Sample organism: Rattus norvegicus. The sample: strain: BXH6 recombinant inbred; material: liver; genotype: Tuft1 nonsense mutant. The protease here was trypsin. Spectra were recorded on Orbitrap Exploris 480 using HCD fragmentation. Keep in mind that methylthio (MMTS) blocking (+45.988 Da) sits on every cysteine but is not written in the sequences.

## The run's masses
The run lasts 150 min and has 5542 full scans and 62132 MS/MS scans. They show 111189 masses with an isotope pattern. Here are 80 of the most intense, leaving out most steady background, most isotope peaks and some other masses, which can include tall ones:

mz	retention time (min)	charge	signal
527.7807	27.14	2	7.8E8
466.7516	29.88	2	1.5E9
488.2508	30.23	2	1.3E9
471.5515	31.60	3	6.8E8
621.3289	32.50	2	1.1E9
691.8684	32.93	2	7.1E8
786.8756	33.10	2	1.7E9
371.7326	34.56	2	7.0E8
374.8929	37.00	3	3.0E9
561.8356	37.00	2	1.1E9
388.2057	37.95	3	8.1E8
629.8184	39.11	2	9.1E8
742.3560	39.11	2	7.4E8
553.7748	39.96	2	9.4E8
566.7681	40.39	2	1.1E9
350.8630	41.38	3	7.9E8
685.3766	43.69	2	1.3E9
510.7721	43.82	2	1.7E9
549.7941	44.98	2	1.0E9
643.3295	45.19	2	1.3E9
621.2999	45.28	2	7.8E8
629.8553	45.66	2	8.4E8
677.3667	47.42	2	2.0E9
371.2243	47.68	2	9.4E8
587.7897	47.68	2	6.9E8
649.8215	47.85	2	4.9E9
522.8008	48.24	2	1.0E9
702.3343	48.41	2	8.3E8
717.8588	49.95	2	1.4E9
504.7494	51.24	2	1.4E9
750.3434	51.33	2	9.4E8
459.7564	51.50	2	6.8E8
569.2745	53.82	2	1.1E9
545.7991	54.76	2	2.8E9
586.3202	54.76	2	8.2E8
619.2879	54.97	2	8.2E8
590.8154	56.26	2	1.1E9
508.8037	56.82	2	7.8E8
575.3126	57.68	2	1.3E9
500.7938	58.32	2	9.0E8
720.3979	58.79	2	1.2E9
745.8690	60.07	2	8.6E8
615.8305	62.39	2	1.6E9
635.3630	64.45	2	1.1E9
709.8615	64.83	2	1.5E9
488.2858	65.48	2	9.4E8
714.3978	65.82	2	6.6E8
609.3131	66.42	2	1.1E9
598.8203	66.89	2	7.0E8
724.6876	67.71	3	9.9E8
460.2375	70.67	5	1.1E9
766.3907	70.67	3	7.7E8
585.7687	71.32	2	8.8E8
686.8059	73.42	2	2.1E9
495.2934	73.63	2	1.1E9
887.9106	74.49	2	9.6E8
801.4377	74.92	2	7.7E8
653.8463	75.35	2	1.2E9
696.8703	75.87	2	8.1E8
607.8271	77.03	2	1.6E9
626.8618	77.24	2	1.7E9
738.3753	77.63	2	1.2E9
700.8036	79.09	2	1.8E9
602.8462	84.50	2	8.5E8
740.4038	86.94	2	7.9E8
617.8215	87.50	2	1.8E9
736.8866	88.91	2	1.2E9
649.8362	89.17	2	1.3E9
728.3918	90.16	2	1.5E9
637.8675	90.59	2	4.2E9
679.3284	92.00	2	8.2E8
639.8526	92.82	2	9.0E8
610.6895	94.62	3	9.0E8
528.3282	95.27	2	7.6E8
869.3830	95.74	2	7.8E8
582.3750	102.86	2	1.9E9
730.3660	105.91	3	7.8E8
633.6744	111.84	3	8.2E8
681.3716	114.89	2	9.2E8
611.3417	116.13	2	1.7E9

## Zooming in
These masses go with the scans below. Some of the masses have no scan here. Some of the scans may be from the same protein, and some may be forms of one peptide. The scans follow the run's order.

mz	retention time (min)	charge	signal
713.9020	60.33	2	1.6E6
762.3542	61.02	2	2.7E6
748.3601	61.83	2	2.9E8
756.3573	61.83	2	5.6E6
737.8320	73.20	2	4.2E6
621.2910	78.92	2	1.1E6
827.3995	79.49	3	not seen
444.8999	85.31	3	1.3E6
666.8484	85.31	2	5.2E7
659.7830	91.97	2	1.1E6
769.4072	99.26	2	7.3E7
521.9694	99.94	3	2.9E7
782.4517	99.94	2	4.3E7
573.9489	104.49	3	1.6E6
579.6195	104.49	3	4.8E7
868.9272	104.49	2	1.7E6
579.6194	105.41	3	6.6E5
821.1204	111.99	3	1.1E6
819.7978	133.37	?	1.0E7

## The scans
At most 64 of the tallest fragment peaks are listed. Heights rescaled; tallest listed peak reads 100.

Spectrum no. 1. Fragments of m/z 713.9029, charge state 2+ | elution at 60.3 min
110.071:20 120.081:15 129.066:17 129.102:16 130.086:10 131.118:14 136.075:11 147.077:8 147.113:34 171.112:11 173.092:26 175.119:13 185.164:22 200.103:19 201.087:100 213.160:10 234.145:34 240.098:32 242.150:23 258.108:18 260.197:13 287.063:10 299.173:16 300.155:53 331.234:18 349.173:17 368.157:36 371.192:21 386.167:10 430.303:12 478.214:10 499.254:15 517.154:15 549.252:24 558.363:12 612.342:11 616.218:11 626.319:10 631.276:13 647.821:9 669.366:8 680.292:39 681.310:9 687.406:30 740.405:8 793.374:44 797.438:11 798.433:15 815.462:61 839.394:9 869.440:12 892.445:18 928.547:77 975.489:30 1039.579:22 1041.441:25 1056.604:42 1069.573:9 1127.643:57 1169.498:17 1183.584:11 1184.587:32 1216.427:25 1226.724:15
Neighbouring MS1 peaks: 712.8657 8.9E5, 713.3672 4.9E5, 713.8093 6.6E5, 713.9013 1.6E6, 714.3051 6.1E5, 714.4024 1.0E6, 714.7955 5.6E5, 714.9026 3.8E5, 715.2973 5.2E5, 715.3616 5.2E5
Peaks accounted for:
129.102: y1-H2O
130.086: y1-NH3
147.113: y1
171.112: internal VA
173.092: a2
200.103: internal AQ
201.087: b2
240.098: internal QE-H2O
242.150: internal QL
258.108: internal QE
260.197: y2
299.173: internal VAQ
300.155: b3
331.234: y3
368.157: internal QEQ-H2O
371.192: b4
386.167: internal QEQ
430.303: y4
499.254: b5
558.363: y5
612.342: b6
669.366: y12-H2O^2
687.406: y6
740.405: b7
798.433: y7-NH3
815.462: y7
869.440: b8
928.547: y8
1039.579: y9-NH3
1056.604: y9
1127.643: y10
1226.724: y11
ID: AEVAQLQEQVALK (99%)
Protein: Protein tyrosine phosphatase, receptor-type, F interacting protein, binding protein 2, isoform CRA_e (Ppfibp2, A6I7S0)

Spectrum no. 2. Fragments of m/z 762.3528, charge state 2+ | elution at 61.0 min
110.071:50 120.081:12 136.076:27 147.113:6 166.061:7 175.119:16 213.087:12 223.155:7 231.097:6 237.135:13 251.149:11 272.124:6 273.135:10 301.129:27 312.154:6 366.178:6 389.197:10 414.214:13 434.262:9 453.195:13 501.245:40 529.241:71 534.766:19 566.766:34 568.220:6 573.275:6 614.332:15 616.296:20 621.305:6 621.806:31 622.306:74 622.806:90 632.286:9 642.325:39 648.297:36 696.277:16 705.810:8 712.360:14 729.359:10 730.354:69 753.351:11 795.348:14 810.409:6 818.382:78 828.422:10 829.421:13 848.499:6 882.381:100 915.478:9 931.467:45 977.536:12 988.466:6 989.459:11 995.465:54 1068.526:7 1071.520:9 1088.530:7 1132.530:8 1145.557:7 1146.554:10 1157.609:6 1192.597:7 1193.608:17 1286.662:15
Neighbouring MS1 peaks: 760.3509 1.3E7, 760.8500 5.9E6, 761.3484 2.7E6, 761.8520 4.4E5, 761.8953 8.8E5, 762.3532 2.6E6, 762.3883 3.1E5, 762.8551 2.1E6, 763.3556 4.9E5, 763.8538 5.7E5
Peaks accounted for:
110.071: imm(H)
136.076: imm(Y)
175.119: y1
389.197: y3-CH4SO
414.214: internal YHI
453.195: y3
501.245: a4
529.241: b4
534.766: y9-CH4SO^2
566.766: y9^2
568.220: y4
614.332: a5
616.296: y10-CH4SO^2
632.286: y5-CH4SO
642.325: b5
648.297: y10^2
696.277: y5
705.810: y11^2
729.359: b6
730.354: precursor-CH4SO^2
753.351: precursor-H2O^2
795.348: y6
810.409: b7-H2O
818.382: y7-CH4SO
828.422: b7
882.381: y7
931.467: y8-CH4SO
995.465: y8
1068.526: y9-CH4SO
1071.520: b9
1132.530: y9
ID: LDYHISVQDMM(+15.99)R (55%) / LDYHISVQDM(+15.99)MR (45%)
Protein: ATP synthase peripheral stalk subunit b, mitochondrial (Atp5pb, P19511)

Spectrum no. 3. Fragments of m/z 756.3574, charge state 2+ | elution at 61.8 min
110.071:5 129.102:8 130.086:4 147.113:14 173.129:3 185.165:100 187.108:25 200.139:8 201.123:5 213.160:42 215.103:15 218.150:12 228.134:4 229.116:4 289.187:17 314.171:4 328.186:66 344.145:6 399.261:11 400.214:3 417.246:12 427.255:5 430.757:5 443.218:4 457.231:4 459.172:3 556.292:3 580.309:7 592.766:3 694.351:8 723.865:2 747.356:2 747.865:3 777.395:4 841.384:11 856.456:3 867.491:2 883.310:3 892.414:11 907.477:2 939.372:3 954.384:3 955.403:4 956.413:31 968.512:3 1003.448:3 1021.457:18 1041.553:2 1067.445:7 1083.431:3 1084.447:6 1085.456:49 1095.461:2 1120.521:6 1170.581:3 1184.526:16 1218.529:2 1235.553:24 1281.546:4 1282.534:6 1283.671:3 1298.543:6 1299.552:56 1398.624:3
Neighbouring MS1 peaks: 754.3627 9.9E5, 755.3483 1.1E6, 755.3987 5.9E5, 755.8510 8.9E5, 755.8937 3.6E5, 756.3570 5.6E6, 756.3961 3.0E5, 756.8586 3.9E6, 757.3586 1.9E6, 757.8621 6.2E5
Peaks accounted for:
129.102: y1-H2O
130.086: y1-NH3
147.113: y1
185.165: a2
187.108: internal VD-CO
200.139: y2-H2O
201.123: y2-NH3
213.160: b2
215.103: internal VD
218.150: y2
289.187: y3
314.171: internal VDV
328.186: b3
344.145: internal DVE
399.261: a4
400.214: y4-NH3
417.246: y4
427.255: b4
459.172: internal DVED
556.292: b5
580.309: y5
592.766: y10^2
694.351: y6
747.356: precursor-H2O^2
841.384: y7
892.414: y8-CH4SO
956.413: y8
1021.457: y9-CH4SO
1067.445: y9-H2O
1085.456: y9
1095.461: b9
1120.521: y10-CH4SO
1184.526: y10
1235.553: y11-CH4SO
1281.546: y11-H2O
1282.534: y11-NH3
1299.552: y11
1398.624: y12
ID: LVDVEDM(+15.99)NYQAAK (99%)
Protein: Long-chain-fatty-acid--CoA ligase 1 (Acsl1, P18163)

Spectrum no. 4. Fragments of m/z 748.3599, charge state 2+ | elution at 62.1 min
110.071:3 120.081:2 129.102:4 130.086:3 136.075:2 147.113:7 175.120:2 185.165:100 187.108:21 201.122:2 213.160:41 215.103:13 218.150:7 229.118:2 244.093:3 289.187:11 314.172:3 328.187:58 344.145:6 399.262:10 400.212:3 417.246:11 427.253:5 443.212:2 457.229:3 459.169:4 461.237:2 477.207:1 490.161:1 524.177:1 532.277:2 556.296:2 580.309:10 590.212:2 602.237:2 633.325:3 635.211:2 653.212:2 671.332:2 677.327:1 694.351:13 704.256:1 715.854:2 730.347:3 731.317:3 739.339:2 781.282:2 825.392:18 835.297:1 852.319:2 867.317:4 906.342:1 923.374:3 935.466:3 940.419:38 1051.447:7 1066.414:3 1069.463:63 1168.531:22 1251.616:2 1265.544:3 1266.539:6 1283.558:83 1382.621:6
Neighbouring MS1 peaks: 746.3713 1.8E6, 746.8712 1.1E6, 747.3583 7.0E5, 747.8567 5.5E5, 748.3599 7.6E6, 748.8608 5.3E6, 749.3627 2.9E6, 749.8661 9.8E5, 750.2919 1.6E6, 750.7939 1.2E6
Compared with scan 3, this peptide measures about 15.99 Da lighter. Shared peaks include scan 3's b4, b5, y1, y2, y3, y4, y5 and y6. Moved by the same mass: scan 3's y7 to 825.392, y8 to 940.419, y9 to 1069.463, y10 to 1168.531, y11 to 1283.558.
Peaks accounted for:
129.102: y1-H2O
130.086: y1-NH3
136.075: imm(Y)
147.113: y1
185.165: a2
187.108: internal VD-CO
201.122: y2-NH3
213.160: b2
215.103: internal VD
218.150: y2
229.118: internal VE
289.187: y3
314.172: internal VDV
328.187: b3
344.145: internal DVE
399.262: a4
417.246: y4
427.253: b4
443.212: internal VDVE
459.169: internal DVED
477.207: internal NYQA
490.161: internal EDMN
524.177: internal DMNY
556.296: b5
580.309: y5
677.327: y6-NH3
694.351: y6
825.392: y7
940.419: y8
1051.447: y9-H2O
1069.463: y9
1168.531: y10
1265.544: y11-H2O
1266.539: y11-NH3
1283.558: y11
1382.621: y12
ID: LVDVEDMNYQAAK (99%)
Protein: Long-chain-fatty-acid--CoA ligase 1 (Acsl1, P18163)

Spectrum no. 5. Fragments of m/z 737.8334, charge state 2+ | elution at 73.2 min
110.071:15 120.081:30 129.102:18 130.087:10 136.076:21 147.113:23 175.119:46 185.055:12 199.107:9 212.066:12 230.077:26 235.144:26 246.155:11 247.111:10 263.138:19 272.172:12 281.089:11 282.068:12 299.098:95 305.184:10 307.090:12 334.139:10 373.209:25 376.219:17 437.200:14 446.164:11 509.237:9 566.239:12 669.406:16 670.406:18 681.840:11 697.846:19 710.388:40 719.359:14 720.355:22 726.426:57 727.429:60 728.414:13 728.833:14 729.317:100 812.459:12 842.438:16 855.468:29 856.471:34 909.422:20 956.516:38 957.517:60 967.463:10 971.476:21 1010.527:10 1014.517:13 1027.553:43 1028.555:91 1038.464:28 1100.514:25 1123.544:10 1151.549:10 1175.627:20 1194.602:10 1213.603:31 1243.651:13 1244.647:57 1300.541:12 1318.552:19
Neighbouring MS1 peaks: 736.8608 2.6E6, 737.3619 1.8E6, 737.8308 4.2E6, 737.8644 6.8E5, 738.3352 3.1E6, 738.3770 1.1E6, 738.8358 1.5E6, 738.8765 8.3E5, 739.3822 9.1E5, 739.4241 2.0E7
Peaks accounted for:
120.081: imm(F)
175.119: y1
307.090: y2-NH3
437.200: y3
566.239: y4
728.833: precursor-H2O^2
729.317: precursor-NH3^2
909.422: b8
1038.464: b9
1151.549: b10
1300.541: b11
1318.552: y11
ID: RGFQGSFEELCR (90%)
Protein: Long-chain-fatty-acid--CoA ligase 1 (Acsl1, P18163)

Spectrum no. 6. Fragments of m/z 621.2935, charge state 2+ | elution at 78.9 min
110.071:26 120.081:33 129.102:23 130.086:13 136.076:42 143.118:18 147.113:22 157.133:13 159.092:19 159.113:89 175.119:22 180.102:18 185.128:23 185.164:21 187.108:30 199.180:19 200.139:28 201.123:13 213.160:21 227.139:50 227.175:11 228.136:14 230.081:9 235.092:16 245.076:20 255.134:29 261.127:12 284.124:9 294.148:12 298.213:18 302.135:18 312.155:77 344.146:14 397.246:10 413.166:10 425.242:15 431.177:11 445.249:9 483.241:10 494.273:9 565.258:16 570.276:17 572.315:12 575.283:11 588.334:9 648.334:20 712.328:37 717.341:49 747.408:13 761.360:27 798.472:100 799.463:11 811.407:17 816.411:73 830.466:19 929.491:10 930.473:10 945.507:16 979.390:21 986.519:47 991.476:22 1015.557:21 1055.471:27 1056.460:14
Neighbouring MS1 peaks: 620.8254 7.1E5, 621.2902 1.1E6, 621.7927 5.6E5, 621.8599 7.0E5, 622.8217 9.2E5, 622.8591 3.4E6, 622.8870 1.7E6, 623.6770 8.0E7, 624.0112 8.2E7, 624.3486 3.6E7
Peaks accounted for:
120.081: imm(F)
129.102: y1-H2O
130.086: y1-NH3
147.113: y1
159.113: a2
187.108: b2
284.124: b3-H2O
294.148: y2
302.135: b3
344.146: internal VDE
413.166: b4-H2O
431.177: b4
648.334: y6-CH4SO
712.328: y6
747.408: y7-CH4SO
811.407: y7
991.476: y9-CH4SO
1055.471: y9
ID: SVDEVFGDVM(+15.99)K (99%)
Protein: UMP-CMP kinase (Cmpk1, Q4KM73)
Apparently also in the isolation window: IALM(+15.99)PLLQAEK, charge 2, m/z 621.86; its peaks: b2 185.128, b3 298.213, b4 445.249, y5 588.334, y7 798.472, y8 945.507

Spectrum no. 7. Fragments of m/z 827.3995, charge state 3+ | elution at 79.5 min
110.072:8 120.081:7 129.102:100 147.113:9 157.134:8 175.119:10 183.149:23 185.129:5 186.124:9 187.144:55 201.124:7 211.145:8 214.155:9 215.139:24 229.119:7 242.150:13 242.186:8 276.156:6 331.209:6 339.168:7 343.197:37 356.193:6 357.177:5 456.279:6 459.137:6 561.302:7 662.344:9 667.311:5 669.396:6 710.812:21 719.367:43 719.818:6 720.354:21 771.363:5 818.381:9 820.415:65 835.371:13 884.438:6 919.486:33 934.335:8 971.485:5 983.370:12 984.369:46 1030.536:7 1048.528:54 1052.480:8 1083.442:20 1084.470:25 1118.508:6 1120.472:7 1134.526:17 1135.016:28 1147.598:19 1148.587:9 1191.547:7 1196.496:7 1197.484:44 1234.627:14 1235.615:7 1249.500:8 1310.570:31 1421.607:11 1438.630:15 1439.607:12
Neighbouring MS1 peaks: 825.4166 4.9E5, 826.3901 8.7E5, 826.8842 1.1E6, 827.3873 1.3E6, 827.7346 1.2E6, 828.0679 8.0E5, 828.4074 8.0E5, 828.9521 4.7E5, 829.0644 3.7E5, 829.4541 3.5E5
Peaks accounted for:
157.134: a2
175.119: y1
185.129: b2
331.209: y3
459.137: internal PPCD
561.302: y5
662.344: y6
667.311: b12^2
719.367: y7
771.363: b7
820.415: y8
884.438: b8
919.486: y9
1048.528: y10
1118.508: b10
1147.598: y11
1234.627: y12
ID: ALKPPCDLSM(+15.99)QSVEVTGTTEGVR (99%)
Protein: Long-chain-fatty-acid--CoA ligase 1 (Acsl1, P18163)

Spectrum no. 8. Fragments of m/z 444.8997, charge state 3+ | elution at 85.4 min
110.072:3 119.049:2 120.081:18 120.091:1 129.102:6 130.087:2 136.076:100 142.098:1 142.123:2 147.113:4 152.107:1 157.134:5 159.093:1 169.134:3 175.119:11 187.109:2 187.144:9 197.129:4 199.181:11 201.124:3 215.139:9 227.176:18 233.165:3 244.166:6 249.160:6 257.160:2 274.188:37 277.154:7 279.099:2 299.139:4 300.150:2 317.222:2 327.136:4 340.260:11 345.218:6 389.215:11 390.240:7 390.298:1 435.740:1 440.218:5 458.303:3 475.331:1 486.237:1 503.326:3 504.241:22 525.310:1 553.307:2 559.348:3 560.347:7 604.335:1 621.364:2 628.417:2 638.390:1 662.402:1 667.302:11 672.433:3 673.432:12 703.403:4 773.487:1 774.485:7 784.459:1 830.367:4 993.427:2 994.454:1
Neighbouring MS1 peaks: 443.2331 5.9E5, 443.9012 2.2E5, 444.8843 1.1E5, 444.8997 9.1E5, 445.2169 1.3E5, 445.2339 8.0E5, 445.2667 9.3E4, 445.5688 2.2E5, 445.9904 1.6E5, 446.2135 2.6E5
Peaks accounted for:
136.076: imm(Y)
175.119: y1
199.181: a2
227.176: b2
249.160: internal LY-CO
257.160: y2-NH3
274.188: y2
277.154: internal LY
279.099: internal YD
299.139: internal YY-CO
327.136: internal YY
340.260: b3
389.215: y3
390.240: internal LLY
440.218: internal LYY
475.331: a4
503.326: b4
504.241: y4
553.307: internal LLYY
667.302: y5
830.367: y6
993.427: y7
ID: LLLYYYDDVR (99%)
Protein: Long-chain-fatty-acid--CoA ligase 1 (Acsl1, P18163)

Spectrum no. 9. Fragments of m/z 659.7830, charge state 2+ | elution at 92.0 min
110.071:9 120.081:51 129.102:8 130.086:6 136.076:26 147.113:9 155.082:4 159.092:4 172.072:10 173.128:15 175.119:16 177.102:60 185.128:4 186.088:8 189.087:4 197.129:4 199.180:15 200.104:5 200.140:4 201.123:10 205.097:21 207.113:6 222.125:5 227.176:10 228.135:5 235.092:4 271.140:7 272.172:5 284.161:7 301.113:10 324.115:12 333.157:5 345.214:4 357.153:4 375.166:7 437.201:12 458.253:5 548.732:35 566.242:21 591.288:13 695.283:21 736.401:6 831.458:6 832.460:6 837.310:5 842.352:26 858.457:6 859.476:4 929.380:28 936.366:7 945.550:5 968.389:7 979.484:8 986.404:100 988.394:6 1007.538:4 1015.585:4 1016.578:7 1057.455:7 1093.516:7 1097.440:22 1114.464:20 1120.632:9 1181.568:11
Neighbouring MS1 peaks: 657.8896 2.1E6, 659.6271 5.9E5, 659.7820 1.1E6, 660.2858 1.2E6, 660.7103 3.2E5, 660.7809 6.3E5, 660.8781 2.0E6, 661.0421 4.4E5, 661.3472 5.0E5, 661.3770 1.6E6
Compared with scan 5, the neutral mass is about 156.10 Da lighter. Shared peaks include that scan's y1, y3 and y4.
Peaks accounted for:
120.081: imm(F)
175.119: y1
177.102: a2
186.088: internal QG
205.097: b2
324.115: y2
333.157: b3
437.201: y3
548.732: y9-H2O^2
566.242: y4
695.283: y5
842.352: y6
929.380: y7
968.389: y8-H2O
986.404: y8
1097.440: y9-NH3
1114.464: y9
ID: GFQGSFEELCR (99%)
Protein: Long-chain-fatty-acid--CoA ligase 1 (Acsl1, P18163)

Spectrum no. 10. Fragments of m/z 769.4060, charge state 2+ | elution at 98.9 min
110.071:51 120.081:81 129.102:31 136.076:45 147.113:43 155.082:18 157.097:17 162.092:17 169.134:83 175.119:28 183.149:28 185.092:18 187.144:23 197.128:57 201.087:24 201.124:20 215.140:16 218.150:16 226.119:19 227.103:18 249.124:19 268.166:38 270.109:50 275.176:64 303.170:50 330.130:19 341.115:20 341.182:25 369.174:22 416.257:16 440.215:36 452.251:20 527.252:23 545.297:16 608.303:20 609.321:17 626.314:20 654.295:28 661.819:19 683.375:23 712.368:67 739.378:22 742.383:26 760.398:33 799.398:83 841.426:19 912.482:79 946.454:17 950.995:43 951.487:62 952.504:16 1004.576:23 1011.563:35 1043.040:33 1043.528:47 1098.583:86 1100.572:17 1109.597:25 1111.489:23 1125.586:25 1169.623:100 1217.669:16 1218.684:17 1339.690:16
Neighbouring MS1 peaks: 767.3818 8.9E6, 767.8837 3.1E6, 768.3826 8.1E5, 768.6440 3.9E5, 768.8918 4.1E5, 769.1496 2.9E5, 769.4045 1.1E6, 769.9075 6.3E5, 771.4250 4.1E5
Peaks accounted for:
120.081: imm(F)
129.102: y1-H2O
136.076: imm(Y)
147.113: y1
157.097: internal SP-CO
169.134: internal PV-CO
185.092: internal SP
197.128: internal PV
201.124: internal LS
268.166: internal PVA
270.109: b3
341.182: a4
369.174: b4
440.215: b5
452.251: y4
608.303: b7-H2O
626.314: b7
683.375: y13^2
712.368: y6
760.398: precursor-H2O^2
799.398: y7
912.482: y8
1098.583: y10
1169.623: y11
ID: GDPVASVLSPYFGTK (90%)
Protein: Multiple inositol polyphosphate phosphatase 1 (Minpp1, O35217)

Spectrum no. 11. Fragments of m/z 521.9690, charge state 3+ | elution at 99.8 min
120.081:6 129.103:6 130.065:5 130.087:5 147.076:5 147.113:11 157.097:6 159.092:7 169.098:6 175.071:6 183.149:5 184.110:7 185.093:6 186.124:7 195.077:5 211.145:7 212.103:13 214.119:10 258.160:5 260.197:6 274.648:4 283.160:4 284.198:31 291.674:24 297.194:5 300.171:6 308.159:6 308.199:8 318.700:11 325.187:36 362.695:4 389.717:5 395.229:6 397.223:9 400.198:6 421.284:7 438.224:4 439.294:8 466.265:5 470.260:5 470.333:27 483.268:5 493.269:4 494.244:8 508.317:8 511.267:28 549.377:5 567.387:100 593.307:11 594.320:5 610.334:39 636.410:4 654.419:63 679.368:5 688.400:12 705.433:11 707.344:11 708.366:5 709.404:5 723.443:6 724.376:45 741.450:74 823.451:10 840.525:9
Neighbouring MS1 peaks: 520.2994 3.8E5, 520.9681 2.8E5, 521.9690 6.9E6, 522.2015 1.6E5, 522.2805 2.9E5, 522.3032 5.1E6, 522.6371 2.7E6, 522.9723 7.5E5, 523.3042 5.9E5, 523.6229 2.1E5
Peaks accounted for:
129.103: y1-H2O
130.087: y1-NH3
147.076: internal SS-CO
147.113: y1
157.097: internal SP-CO
159.092: imm(W)
175.071: internal SS
183.149: internal PL-CO
184.110: a2
185.093: internal SP
186.124: internal VN-CO
195.077: b2-NH3
211.145: internal PL
212.103: b2
214.119: internal VN
260.197: y2
284.198: y5^2
297.194: a3
300.171: internal LW
308.159: b3-NH3
308.199: internal PPL
325.187: b3
395.229: internal SPPL
397.223: internal PLW
400.198: internal WVN
421.284: internal PPLL
470.333: y4
483.268: a4
494.244: b4-NH3
511.267: b4
567.387: y5
593.307: b5-NH3
610.334: b5
636.410: y6-H2O
654.419: y6
709.404: internal PLWVNV
723.443: y7-H2O
724.376: b6
741.450: y7
823.451: b7
840.525: y8
ID: NPLWVNVSSPPLLK (99%)
Protein: Aldo-keto reductase family 1 member D1 (Akr1d1, P31210)

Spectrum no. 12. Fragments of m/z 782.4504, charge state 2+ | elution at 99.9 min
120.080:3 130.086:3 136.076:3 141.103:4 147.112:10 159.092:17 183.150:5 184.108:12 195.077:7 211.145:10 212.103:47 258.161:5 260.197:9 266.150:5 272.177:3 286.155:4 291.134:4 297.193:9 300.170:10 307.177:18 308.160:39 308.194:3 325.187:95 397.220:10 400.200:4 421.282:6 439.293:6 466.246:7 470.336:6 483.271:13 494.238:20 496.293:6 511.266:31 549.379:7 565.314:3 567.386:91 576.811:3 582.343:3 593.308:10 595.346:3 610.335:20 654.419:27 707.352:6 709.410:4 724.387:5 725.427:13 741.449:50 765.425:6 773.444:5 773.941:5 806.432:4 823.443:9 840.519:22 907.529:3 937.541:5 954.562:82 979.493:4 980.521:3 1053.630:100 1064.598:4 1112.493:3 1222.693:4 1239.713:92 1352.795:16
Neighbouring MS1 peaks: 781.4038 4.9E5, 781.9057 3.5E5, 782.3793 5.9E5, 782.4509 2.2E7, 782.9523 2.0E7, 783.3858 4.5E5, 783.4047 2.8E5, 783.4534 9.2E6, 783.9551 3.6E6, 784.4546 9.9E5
The same neutral mass as scan 11, at another charge and at about the same time. Shared peaks include that scan's b7, y1, y2, y4, y5, y6, y7 and y8.
Peaks accounted for:
130.086: y1-NH3
147.112: y1
159.092: imm(W)
183.150: internal PL-CO
184.108: a2
195.077: b2-NH3
211.145: internal PL
212.103: b2
258.161: internal WV-CO
260.197: y2
272.177: internal LW-CO
286.155: internal WV
297.193: a3
300.170: internal LW
307.177: b3-H2O
308.160: b3-NH3
308.194: internal PPL
325.187: b3
397.220: internal PLW
400.200: internal WVN
421.282: internal PPLL
470.336: y4
483.271: a4
494.238: b4-NH3
496.293: internal PLWV
511.266: b4
567.386: y5
582.343: a5
593.308: b5-NH3
610.335: b5
654.419: y6
707.352: b6-NH3
725.427: y13^2
741.449: y7
773.444: precursor-H2O^2
773.941: precursor-NH3^2
823.443: b7
840.519: y8
937.541: y9-NH3
954.562: y9
979.493: b9-H2O
1053.630: y10
1222.693: y11-NH3
1239.713: y11
1352.795: y12
ID: NPLWVNVSSPPLLK (99%)
Protein: Aldo-keto reductase family 1 member D1 (Akr1d1, P31210)

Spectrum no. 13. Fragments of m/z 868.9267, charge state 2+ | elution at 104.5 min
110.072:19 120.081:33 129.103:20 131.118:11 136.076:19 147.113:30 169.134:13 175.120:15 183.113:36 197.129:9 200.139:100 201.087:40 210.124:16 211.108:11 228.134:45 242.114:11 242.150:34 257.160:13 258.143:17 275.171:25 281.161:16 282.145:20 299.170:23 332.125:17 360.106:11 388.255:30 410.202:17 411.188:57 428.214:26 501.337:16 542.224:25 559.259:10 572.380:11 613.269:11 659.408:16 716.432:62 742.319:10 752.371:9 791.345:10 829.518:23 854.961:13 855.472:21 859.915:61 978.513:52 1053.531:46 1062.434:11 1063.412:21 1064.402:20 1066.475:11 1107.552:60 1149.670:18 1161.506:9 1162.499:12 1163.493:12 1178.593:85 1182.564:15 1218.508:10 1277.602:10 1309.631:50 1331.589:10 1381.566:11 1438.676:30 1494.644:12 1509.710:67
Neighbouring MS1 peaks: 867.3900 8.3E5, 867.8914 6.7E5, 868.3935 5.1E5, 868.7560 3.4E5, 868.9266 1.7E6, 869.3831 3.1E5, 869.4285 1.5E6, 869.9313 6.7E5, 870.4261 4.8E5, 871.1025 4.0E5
Peaks accounted for:
129.103: y1-H2O
147.113: y1
200.139: a2
201.087: internal AE
210.124: b2-H2O
211.108: b2-NH3
228.134: b2
242.150: internal IQ
257.160: y2-H2O
258.143: y2-NH3
275.171: y2
281.161: b3-H2O
282.145: b3-NH3
299.170: b3
332.125: internal AEM
388.255: y3
410.202: b4-H2O
411.188: b4-NH3
428.214: b4
501.337: y4
542.224: b5-NH3
559.259: b5
572.380: y5
613.269: b6-NH3
659.408: y6
716.432: y7
829.518: y8
859.915: precursor-H2O^2
978.513: y9
1107.552: y10
1178.593: y11
1309.631: y12
1331.589: b13-H2O
1438.676: y13
1509.710: y14
ID: QVAEMAECIGSALIQK (99%)
Protein: Long-chain-fatty-acid--CoA ligase 1 (Acsl1, P18163)

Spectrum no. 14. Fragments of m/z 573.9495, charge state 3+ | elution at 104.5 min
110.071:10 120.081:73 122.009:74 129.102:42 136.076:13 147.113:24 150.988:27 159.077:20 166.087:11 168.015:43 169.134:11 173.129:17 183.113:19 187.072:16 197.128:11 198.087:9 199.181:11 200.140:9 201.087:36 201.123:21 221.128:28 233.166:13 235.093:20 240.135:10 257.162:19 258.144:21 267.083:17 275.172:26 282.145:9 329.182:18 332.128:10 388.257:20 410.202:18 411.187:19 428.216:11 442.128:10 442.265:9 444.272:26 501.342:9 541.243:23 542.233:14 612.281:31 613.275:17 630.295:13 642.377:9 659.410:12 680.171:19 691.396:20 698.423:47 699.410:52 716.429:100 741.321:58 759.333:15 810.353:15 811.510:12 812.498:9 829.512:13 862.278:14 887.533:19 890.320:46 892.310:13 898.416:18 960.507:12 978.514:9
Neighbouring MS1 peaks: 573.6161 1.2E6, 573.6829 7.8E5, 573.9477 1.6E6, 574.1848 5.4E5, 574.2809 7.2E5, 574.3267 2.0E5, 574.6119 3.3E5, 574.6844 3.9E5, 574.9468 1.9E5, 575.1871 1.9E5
Relative to scan 13, the neutral mass is about 17.01 Da lighter. The peaks in common include scan 13's y1, y2, y3, y4, y6, y7, y8 and y9.
Peaks accounted for:
129.102: y1-H2O
147.113: y1
183.113: a2
257.162: y2-H2O
258.144: y2-NH3
275.172: y2
282.145: b3
329.182: internal IGSA
332.128: internal AEM
388.257: y3
411.187: b4
501.342: y4
542.233: b5
613.275: b6
642.377: y6-NH3
659.410: y6
698.423: y7-H2O
699.410: y7-NH3
716.429: y7
811.510: y8-H2O
812.498: y8-NH3
829.512: y8
960.507: y9-H2O
978.514: y9
ID: (-17.03)-QVAEMAECIGSALIQK (90%)
Protein: Long-chain-fatty-acid--CoA ligase 1 (Acsl1, P18163)

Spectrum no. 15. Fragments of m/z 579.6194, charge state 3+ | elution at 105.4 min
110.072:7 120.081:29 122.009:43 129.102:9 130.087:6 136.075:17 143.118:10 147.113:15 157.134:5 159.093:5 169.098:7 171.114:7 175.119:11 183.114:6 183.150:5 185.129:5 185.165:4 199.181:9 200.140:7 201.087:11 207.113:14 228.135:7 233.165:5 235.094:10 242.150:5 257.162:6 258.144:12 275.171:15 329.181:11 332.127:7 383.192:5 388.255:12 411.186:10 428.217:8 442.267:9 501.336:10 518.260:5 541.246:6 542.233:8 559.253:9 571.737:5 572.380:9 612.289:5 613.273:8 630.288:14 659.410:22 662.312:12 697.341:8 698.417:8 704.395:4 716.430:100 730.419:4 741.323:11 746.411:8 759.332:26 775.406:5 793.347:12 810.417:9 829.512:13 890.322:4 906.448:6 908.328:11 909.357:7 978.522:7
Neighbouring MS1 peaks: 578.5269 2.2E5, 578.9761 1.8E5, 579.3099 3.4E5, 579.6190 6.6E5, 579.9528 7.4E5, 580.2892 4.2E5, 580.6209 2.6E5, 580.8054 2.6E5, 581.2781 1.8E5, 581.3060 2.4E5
Same neutral mass as scan 13, in a different charge state. Shared peaks include scan 13's y2, y3, y4, y5, y6, y7, y8 and y9.
Peaks accounted for:
129.102: y1-H2O
130.087: y1-NH3
143.118: internal VA-CO
147.113: y1
157.134: internal AL-CO
171.114: internal VA
185.129: internal AL
200.140: a2
201.087: internal AE
228.135: b2
242.150: internal IQ
257.162: y2-H2O
258.144: y2-NH3
275.171: y2
329.181: internal IGSA
332.127: internal AEM
388.255: y3
411.186: b4-NH3
428.217: b4
501.336: y4
541.246: b5-H2O
542.233: b5-NH3
559.253: b5
572.380: y5
612.289: b6-H2O
613.273: b6-NH3
630.288: b6
659.410: y6
698.417: y7-H2O
716.430: y7
741.323: b7-H2O
759.332: b7
829.512: y8
890.322: b8-H2O
908.328: b8
978.522: y9
ID: QVAEMAECIGSALIQK (99%)
Protein: Long-chain-fatty-acid--CoA ligase 1 (Acsl1, P18163)

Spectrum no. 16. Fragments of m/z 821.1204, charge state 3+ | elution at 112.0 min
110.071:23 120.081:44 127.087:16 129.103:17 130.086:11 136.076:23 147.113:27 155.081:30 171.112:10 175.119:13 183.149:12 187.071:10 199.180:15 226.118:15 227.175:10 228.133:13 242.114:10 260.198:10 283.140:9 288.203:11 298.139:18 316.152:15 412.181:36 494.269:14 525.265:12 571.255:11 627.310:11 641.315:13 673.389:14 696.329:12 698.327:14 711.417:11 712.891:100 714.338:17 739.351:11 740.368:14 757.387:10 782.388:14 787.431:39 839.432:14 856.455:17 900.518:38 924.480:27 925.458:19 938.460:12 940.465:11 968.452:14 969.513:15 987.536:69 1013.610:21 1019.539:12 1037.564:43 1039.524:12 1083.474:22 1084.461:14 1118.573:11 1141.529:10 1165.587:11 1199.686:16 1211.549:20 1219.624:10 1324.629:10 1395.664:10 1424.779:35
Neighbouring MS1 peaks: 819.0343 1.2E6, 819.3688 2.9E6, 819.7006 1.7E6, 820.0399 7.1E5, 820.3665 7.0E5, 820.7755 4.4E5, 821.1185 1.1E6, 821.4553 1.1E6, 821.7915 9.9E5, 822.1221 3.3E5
Peaks accounted for:
129.103: y1-H2O
130.086: y1-NH3
147.113: y1
171.112: b2
226.118: internal PGA
260.198: y2
283.140: internal PGAG
412.181: internal PGAGE
525.265: internal PGAGEI
627.310: b7
673.389: y6
696.329: b8-H2O
712.891: y14^2
714.338: b8
787.431: y7
900.518: y8
924.480: b10
1013.610: y9
1037.564: b11
1424.779: y14
ID: GIEGAQASPLIPGAGEIINADNIIK (99%)
Protein: ATP-binding cassette sub-family D member 3 (Abcd3, P16970)

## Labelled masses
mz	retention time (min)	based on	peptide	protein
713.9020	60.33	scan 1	AEVAQLQEQVALK	Ppfibp2
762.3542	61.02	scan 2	LDYHISVQDMM(+15.99)R (site uncertain)	Atp5pb
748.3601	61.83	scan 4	LVDVEDMNYQAAK	Acsl1
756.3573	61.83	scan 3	LVDVEDM(+15.99)NYQAAK	Acsl1
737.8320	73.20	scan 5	RGFQGSFEELCR	Acsl1
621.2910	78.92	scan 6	SVDEVFGDVM(+15.99)K	Cmpk1
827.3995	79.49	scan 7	ALKPPCDLSM(+15.99)QSVEVTGTTEGVR	Acsl1
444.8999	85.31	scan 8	LLLYYYDDVR	Acsl1
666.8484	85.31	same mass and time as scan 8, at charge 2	LLLYYYDDVR	Acsl1
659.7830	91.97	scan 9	GFQGSFEELCR	Acsl1
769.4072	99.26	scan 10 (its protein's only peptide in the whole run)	GDPVASVLSPYFGTK	Minpp1 (rests on one peptide)
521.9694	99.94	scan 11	NPLWVNVSSPPLLK	Akr1d1
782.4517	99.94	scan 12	NPLWVNVSSPPLLK	Akr1d1
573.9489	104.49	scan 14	(-17.03)-QVAEMAECIGSALIQK	Acsl1
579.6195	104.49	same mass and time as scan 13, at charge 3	QVAEMAECIGSALIQK	Acsl1
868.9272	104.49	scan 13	QVAEMAECIGSALIQK	Acsl1
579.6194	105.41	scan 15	QVAEMAECIGSALIQK	Acsl1
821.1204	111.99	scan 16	GIEGAQASPLIPGAGEIINADNIIK	Abcd3
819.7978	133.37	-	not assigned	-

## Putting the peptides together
- Scans 3, 4, 5, 7, 8, 9, 13, 14 and 15: 6 peptides of Long-chain-fatty-acid--CoA ligase 1 (Acsl1, P18163). These scans cover residues 50-72, 82-91, 126-141, 492-504 and 616-627 of its 699 residues.